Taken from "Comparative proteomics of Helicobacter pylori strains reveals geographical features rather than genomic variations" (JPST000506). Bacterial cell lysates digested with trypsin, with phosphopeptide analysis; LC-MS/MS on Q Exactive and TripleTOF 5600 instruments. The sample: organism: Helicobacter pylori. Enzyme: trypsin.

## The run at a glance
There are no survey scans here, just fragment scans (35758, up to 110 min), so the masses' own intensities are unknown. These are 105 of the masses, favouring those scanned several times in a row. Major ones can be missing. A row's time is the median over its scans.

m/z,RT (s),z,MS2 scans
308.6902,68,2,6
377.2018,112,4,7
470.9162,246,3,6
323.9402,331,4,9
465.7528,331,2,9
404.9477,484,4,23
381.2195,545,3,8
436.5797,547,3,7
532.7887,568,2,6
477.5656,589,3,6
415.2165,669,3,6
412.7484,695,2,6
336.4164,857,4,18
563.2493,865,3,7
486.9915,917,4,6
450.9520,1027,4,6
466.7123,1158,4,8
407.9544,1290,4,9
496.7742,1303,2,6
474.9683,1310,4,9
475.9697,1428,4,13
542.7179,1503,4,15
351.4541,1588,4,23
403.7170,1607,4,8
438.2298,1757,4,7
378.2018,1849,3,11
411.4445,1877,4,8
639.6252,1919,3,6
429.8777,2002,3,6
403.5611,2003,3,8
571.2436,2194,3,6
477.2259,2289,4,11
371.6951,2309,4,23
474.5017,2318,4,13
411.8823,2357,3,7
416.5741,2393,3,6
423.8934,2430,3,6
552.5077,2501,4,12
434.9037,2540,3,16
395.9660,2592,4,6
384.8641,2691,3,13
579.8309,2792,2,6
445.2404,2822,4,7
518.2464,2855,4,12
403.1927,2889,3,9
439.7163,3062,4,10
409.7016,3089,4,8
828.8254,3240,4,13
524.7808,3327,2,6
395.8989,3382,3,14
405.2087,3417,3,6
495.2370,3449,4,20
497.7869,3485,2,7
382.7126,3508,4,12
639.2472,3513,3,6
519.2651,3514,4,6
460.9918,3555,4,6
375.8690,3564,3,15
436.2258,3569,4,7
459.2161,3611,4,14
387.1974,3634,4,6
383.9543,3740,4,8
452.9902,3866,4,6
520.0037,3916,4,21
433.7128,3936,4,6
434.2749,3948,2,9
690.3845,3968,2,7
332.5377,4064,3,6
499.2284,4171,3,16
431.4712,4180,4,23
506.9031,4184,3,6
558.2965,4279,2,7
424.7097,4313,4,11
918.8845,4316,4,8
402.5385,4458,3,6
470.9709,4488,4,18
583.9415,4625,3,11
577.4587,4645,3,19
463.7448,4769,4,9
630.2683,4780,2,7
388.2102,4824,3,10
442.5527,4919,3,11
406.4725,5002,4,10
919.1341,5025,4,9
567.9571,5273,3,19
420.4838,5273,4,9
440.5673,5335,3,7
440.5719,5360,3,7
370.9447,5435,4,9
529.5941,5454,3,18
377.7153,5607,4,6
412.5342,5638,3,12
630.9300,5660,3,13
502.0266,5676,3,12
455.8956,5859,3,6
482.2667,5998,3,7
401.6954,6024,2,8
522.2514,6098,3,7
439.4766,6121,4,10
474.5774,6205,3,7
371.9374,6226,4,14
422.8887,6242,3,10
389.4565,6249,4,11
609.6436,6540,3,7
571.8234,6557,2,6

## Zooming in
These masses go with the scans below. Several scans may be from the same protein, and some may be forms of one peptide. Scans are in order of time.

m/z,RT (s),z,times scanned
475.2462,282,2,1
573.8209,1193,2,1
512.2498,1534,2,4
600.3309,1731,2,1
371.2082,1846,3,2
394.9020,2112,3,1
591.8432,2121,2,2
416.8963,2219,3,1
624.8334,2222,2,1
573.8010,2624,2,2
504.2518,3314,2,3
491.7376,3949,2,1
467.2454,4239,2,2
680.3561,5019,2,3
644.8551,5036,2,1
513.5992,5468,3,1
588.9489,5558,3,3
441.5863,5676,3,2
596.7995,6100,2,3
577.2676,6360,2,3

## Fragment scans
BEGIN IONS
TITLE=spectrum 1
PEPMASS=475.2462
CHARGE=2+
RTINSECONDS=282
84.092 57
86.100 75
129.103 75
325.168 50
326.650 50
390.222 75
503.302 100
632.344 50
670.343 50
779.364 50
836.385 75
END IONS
Top hit: LGM[Oxidation]EIGSAR, 0.99
Source protein: Type II restriction endonuclease subunit R (EGW01_07495, A0A2A6SGT0)
Identified fragments: y5 503.302, y6 632.344, y7 779.364, y8 836.385

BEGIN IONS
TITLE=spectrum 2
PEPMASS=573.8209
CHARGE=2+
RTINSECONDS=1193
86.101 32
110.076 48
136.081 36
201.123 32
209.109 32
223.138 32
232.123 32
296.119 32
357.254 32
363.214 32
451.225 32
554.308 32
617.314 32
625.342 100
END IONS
Top hit: ISAHLAHEIR, 0.90
Source protein: Sensor histidine kinase FlgS (flgS, O25026)
Identified fragments: b2 201.123, y4 554.308, y5 625.342

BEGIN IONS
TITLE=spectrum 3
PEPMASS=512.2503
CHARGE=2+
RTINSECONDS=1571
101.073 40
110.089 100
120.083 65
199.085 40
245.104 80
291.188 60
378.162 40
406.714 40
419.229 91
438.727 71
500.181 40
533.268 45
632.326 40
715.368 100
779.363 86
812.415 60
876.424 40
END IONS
Top hit: FPM[Oxidation]VNQGSK, 0.99
Source protein: Outer membrane beta-barrel protein (B0X56_08200, A0A1A9GTB0)
Identified fragments: imm F 120.083, y4 419.229, y5 533.268, y6 632.326, y7 779.363, y8 876.424

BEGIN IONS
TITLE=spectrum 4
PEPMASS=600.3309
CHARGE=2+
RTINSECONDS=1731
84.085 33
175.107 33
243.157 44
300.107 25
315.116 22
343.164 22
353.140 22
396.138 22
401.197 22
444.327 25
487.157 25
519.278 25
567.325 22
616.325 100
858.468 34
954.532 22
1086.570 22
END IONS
Top hit: IDLNKPSGEVK, 0.90
Source protein: Polyribonucleotide nucleotidyltransferase (pnp, A0A4Y4XKE2)
Identified fragments: int. DLN 343.164, y5 519.278, y6 616.325, y8 858.468, y9-NH3 954.532, y10 1086.570

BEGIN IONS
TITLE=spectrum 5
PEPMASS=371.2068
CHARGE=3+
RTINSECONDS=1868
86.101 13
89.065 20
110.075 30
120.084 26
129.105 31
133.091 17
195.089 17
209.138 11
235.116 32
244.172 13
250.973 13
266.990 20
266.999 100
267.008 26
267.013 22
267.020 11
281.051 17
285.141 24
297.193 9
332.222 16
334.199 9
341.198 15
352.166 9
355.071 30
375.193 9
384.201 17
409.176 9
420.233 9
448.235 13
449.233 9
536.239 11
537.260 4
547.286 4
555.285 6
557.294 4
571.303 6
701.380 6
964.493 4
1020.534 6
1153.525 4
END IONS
Top hit: no reliable match

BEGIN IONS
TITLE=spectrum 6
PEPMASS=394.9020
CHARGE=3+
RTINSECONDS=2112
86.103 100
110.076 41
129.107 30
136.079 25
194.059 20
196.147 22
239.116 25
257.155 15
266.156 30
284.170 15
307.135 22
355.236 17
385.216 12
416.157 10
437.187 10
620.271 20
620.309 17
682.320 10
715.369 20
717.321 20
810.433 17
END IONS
Top hit: IQIITTQTHK, 0.90
Source protein: Bifunctional protein FolD (folD, A0A7K1P0P8)
Identified fragments: y2 284.170, b3 355.236, y3 385.216, y6 715.369, y7-H2O 810.433

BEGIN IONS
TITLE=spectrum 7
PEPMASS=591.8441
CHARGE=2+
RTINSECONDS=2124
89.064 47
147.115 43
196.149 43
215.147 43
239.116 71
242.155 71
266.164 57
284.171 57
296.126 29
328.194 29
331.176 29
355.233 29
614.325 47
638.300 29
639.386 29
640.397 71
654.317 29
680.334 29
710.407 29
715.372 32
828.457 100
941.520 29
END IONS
Same neutral mass as scan 6, in a different charge state and at about the same time. Shared peaks include that scan's b3, y2 and y6.
Top hit: IQIITTQTHK, 0.99
Source protein: Bifunctional protein FolD (folD, A0A7K1P0P8)
Identified fragments: y1 147.115, y2 284.171, b3 355.233, y5 614.325, y6 715.372, y7 828.457

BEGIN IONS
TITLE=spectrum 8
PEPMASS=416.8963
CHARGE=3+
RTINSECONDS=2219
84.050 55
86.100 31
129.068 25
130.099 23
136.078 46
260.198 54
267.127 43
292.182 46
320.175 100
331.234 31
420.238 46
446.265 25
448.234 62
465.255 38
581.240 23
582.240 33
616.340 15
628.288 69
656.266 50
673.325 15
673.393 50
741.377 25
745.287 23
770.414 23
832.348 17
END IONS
Top hit: RYQQGGIDALK, 0.99
Source protein: Helix-turn-helix domain-containing protein (DB721_00995, A0A1W0VM24)
Identified fragments: imm L/I 86.100, imm Y 136.078, y2 260.198, a2 292.182, b2 320.175, y3 331.234, a3 420.238, y4 446.265, b3 448.234, y9^2 465.255, y7 673.393

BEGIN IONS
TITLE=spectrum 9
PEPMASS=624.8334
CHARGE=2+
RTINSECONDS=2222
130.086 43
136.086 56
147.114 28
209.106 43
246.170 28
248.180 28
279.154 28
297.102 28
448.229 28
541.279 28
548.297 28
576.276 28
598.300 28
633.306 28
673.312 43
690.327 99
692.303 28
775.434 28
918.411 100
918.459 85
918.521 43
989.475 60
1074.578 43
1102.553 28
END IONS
Top hit: RYQQGGIDALK, 0.99
Source protein: Helix-turn-helix domain-containing protein (DB721_00995, A0A1W0VM24)
Identified fragments: y1-NH3 130.086, y1 147.114, b3 448.229, b5 633.306, b6-NH3 673.312, b6 690.327, b9 989.475, b10 1102.553

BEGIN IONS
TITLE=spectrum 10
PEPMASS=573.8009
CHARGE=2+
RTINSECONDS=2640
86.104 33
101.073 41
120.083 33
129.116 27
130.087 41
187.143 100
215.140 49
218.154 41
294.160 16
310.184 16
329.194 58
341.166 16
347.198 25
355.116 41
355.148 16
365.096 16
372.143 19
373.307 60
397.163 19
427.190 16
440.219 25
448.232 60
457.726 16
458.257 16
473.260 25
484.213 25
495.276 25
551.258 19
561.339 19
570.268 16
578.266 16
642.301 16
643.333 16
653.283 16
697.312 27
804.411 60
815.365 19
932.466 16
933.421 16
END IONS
Top hit: TLQENITEAK, 0.99
Source protein: Bifunctional protein FolD (folD, A0A7K1P0P8)
Identified fragments: imm Q 101.073, y1-NH3 130.087, a2 187.143, b2 215.140, y2 218.154, y3 347.198, y4 448.232, y8-H2O^2 457.726, y7 804.411, y8 932.466

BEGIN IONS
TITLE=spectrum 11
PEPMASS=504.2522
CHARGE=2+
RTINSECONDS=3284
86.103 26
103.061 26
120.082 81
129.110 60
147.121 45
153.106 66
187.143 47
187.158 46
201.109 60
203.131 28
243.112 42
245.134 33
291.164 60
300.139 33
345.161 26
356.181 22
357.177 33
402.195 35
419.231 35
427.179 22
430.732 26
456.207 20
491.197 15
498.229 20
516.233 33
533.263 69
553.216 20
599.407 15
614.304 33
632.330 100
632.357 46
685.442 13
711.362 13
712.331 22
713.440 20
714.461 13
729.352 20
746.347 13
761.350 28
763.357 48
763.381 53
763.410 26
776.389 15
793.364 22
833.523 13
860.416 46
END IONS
Relative to scan 3, the neutral mass is about 16.00 Da lighter. Recurring here: that scan's y4, y5 and y6. Moved by the same mass: that scan's y7 to 763.381, y8 to 860.416.
Top hit: FPMVNQGSK, 0.99
Source protein: Outer membrane beta-barrel protein (B0X56_08200, A0A1A9GTB0)
Identified fragments: imm F 120.082, y4-H2O^2 201.109, y3 291.164, y4-NH3 402.195, y4 419.231, y5-NH3 516.233, y5 533.263, y6 632.330, y7-NH3 746.347, y7 763.381, y8 860.416

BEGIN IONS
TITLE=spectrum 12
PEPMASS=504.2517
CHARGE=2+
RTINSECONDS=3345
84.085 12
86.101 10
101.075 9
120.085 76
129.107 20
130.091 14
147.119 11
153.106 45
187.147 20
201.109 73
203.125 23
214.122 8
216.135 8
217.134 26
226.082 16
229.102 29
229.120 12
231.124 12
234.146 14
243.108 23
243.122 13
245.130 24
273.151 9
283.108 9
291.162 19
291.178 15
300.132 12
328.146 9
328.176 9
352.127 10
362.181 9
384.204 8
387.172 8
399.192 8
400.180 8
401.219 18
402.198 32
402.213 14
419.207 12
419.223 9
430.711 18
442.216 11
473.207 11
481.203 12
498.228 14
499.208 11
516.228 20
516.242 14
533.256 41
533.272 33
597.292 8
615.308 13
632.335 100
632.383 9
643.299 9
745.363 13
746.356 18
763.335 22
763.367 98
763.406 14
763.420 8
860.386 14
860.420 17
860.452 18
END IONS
Same precursor as scan 11. The peaks in common include that scan's y3, y4, y5, y6, y7 and y8.
Top hit: FPMVNQGSK, 0.99
Source protein: Outer membrane beta-barrel protein (B0X56_08200, A0A1A9GTB0)
Identified fragments: y4-H2O^2 201.109, y2-H2O 216.135, a2 217.134, y2 234.146, int. NQ 243.108, b2 245.130, y3-H2O 273.151, y3 291.162, int. NQG 300.132, y4-H2O 401.219, y4-NH3 402.198, y4 419.223, y8^2 430.711, y5-NH3 516.242, y5 533.272, y6-NH3 615.308, y6 632.335, y7-H2O 745.363, y7-NH3 746.356, y7 763.367, y8 860.420

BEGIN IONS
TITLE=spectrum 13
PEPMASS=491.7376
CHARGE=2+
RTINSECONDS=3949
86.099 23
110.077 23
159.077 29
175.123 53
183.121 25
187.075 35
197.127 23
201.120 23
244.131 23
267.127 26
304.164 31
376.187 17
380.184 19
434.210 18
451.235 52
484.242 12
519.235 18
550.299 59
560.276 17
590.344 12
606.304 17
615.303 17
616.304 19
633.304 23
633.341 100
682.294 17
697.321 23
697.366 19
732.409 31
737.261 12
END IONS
Top hit: GEVM[Oxidation]VFER, 0.99
Source protein: Flagellar motor switch protein FliN (B0X64_01125, A0A083YFY6)
Identified fragments: a2 159.077, y2 304.164, int. VFE 376.187, y3-NH3 434.210, y3 451.235, y4 550.299, y5 697.321

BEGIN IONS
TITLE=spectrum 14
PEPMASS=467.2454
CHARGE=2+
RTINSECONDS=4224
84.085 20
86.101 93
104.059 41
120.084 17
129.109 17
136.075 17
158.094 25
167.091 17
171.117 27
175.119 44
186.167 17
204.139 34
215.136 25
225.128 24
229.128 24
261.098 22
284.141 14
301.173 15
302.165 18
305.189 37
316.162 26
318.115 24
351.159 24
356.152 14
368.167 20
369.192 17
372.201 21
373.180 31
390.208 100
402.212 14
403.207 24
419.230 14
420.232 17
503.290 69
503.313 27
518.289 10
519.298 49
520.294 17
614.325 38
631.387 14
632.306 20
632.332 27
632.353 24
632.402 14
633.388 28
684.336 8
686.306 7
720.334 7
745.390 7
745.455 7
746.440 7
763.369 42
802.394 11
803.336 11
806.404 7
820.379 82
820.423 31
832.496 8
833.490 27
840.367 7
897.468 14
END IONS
Against scan 1, this peptide measures about 16.00 Da lighter. Recurring here: that scan's y5 and y6. Moved by the same mass: scan 1's y7 to 763.369, y8 to 820.379.
Top hit: LGMEIGSAR, 0.99
Source protein: Type II restriction endonuclease subunit R (EGW01_07495, A0A2A6SGT0)
Identified fragments: y1-NH3 158.094, y1 175.119, y2-NH3 229.128, b3-H2O 284.141, y3-NH3 316.162, y4-H2O 372.201, y4-NH3 373.180, y4 390.208, y5 503.290, y6-H2O 614.325, y6 632.332, y7 763.369, y8-H2O 802.394, y8 820.379

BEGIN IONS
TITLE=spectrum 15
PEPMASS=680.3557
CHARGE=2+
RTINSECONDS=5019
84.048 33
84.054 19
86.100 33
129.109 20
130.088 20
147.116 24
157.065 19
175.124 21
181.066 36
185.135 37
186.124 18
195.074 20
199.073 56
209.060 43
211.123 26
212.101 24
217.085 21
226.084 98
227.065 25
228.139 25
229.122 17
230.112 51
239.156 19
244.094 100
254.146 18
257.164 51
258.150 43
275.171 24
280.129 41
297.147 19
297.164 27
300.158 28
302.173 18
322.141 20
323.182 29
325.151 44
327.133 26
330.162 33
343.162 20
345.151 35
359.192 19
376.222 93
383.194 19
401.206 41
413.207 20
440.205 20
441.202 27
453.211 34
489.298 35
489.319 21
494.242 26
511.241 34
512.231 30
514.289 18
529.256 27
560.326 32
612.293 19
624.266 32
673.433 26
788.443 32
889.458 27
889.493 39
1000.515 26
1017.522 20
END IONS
Top hit: ENVQTDLAITQK, 0.99
Source protein: Type II restriction endonuclease subunit R (EGW01_07495, A0A2A6SGT0)
Identified fragments: y1-NH3 130.088, b2-H2O 226.084, b2-NH3 227.065, b2 244.094, y2-NH3 258.150, y2 275.171, int. DLA 300.158, b3-H2O 325.151, b3 343.162, y3-NH3 359.192, y3 376.222, int. TDLA 401.206, b4-H2O 453.211, y4 489.298, y6 673.433, y7 788.443, y8 889.493, y9-NH3 1000.515

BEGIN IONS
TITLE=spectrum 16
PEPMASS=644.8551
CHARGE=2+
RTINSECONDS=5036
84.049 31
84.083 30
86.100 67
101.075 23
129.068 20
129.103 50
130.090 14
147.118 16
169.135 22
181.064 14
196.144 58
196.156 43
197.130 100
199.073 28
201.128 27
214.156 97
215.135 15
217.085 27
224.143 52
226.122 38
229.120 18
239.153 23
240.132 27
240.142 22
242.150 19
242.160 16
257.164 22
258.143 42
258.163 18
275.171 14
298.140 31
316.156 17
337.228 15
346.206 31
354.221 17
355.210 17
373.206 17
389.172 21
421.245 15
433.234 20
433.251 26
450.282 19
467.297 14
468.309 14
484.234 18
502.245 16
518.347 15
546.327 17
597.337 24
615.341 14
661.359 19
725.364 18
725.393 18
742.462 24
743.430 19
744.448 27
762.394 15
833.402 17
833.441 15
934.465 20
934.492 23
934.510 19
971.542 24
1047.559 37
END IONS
Top hit: QIITATDISAQK, 0.99
Source protein: Sensor histidine kinase FlgS (flgS, O25026)
Identified fragments: y1-H2O 129.103, a2 214.156, b2-H2O 224.143, b2 242.150, y2-NH3 258.143, y2 275.171, b3-H2O 337.228, y3 346.206, y4 433.234, y5 546.327, y6 661.359, b7-H2O 725.393, y7 762.394, y8 833.441, y9 934.492, y10 1047.559

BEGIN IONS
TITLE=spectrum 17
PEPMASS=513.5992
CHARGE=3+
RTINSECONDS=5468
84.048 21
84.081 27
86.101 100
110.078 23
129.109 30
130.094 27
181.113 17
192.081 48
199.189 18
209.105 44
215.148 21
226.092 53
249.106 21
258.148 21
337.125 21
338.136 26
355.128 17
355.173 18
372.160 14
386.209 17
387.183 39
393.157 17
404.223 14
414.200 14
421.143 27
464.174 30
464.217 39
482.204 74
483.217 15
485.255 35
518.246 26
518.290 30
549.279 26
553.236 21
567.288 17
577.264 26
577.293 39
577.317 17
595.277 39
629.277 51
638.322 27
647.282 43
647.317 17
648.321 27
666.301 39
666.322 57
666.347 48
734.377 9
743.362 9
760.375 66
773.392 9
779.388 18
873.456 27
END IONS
Top hit: AHEGSIALLENQEK, 0.90
Source protein: Sensor histidine kinase FlgS (flgS, O25026)
Identified fragments: imm K-NH3 84.081, b2 209.105, y2-H2O 258.148, y3-H2O 386.209, y3-NH3 387.183, b5 482.204, a6 567.288, b6-H2O 577.264, b6 595.277, y5-H2O 629.277, b7-H2O 648.321, b7 666.322, y13^2 734.377, y6-NH3 743.362, y6 760.375, y7 873.456

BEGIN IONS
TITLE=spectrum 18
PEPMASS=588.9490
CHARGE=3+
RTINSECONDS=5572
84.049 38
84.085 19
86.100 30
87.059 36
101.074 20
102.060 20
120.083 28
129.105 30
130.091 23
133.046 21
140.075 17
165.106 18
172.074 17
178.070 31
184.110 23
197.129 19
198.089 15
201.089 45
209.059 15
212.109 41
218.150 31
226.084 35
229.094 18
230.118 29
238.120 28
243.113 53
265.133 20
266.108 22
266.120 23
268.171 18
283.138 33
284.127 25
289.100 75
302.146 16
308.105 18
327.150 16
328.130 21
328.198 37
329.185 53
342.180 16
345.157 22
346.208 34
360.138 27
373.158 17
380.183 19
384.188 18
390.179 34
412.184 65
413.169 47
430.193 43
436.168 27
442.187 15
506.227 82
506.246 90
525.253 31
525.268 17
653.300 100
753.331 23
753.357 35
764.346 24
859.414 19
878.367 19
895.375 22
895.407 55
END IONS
Top hit: unknown

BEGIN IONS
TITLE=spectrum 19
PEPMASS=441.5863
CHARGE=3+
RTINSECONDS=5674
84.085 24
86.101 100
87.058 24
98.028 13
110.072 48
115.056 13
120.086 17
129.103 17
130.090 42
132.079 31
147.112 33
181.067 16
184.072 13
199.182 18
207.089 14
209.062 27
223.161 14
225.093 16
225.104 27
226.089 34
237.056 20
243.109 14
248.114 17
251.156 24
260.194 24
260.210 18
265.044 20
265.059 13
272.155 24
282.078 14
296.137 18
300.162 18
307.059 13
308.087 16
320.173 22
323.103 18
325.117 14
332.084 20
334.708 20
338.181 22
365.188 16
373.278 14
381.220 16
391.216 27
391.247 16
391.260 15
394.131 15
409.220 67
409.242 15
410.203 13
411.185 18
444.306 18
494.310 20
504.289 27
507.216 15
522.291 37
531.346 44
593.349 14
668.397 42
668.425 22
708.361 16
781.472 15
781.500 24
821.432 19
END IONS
Top hit: NQDAIIHSAIIK, 0.99
Source protein: UDP-N-acetylmuramate--L-alanine ligase (murC, A0ABD7CCG9)
Identified fragments: imm H 110.072, y1-H2O 129.103, y1 147.112, b2-H2O 225.093, b2 243.109, y2 260.194, y6^2 334.708, y3 373.278, y7^2 391.247, y4 444.306, y5 531.346, y6 668.397, y7 781.500

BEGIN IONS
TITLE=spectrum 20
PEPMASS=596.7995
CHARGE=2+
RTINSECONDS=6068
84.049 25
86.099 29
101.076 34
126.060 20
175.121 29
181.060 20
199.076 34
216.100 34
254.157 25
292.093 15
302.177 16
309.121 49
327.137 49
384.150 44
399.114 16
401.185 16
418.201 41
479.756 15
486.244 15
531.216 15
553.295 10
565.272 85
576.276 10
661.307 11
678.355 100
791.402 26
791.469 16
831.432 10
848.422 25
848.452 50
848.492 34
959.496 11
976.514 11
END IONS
Top hit: ESQGIIFNER, 0.99
Source protein: Polyribonucleotide nucleotidyltransferase (pnp, A0A4Y4XKE2)
Identified fragments: y1 175.121, b4-H2O 384.150, y3-NH3 401.185, y3 418.201, y8-H2O^2 479.756, y4 565.272, y5 678.355, y7-NH3 831.432, y7 848.452, y8-NH3 959.496, y8 976.514

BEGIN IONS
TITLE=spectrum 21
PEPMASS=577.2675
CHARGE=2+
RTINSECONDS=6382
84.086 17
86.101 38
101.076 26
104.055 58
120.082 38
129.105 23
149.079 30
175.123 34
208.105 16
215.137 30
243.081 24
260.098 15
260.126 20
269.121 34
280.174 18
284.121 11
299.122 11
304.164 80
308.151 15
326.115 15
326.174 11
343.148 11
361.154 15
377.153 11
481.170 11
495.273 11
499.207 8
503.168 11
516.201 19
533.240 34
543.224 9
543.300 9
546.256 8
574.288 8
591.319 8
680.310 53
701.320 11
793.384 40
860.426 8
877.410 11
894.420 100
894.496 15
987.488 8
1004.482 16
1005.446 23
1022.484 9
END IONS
Top hit: MQTLFNDER, 0.99
Source protein: Type II restriction endonuclease subunit R (EGW01_07495, A0A2A6SGT0)
Identified fragments: imm M 104.055, imm F 120.082, int. TL 215.137, b2-NH3 243.081, y2 304.164, b3-H2O 343.148, b3 361.154, y4-NH3 516.201, y4 533.240, y5 680.310, y6 793.384, y7-NH3 877.410, y7 894.420, y8-H2O 1004.482, y8-NH3 1005.446, y8 1022.484

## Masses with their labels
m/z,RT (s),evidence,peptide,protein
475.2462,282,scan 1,LGM[Oxidation]EIGSAR,Type II restriction endonuclease subunit R (A0A2A6SGT0)
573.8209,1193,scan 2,ISAHLAHEIR,flgS
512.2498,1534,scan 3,FPM[Oxidation]VNQGSK,Outer membrane beta-barrel protein (A0A1A9GTB0)
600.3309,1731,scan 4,IDLNKPSGEVK,pnp
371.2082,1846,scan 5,unknown,-
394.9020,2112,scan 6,IQIITTQTHK,folD
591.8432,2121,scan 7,IQIITTQTHK,folD
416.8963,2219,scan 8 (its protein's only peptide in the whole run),RYQQGGIDALK,Helix-turn-helix domain-containing protein (A0A1W0VM24) (rests on one peptide)
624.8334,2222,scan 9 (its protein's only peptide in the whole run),RYQQGGIDALK,Helix-turn-helix domain-containing protein (A0A1W0VM24) (rests on one peptide)
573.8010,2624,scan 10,TLQENITEAK,folD
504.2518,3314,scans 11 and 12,FPMVNQGSK,Outer membrane beta-barrel protein (A0A1A9GTB0)
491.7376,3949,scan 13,GEVM[Oxidation]VFER,Flagellar motor switch protein FliN (A0A083YFY6)
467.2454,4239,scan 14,LGMEIGSAR,Type II restriction endonuclease subunit R (A0A2A6SGT0)
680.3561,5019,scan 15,ENVQTDLAITQK,Type II restriction endonuclease subunit R (A0A2A6SGT0)
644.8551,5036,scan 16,QIITATDISAQK,flgS
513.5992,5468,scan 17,AHEGSIALLENQEK,flgS
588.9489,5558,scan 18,unknown,-
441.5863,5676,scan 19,NQDAIIHSAIIK,murC
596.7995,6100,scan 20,ESQGIIFNER,pnp
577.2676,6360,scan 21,MQTLFNDER,Type II restriction endonuclease subunit R (A0A2A6SGT0)

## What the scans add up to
- Scans 1, 14, 15 and 21: 3 peptides of Type II restriction endonuclease subunit R (EGW01_07495, A0A2A6SGT0). These scans cover residues 1-9, 35-43 and 58-69 of its 204 residues.
- Scans 2, 16 and 17: 3 peptides of Sensor histidine kinase FlgS (flgS, O25026). These scans cover residues 152-163, 174-183 and 358-371 of its 381 residues.
- Scans 4 and 20: 2 peptides of Polyribonucleotide nucleotidyltransferase (pnp, A0A4Y4XKE2). These scans cover residues 235-244 and 584-594 of its 688 residues.
- Scans 6, 7 and 10: 2 peptides of Bifunctional protein FolD (folD, A0A7K1P0P8). These scans cover residues 28-37 and 74-83 of its 292 residues.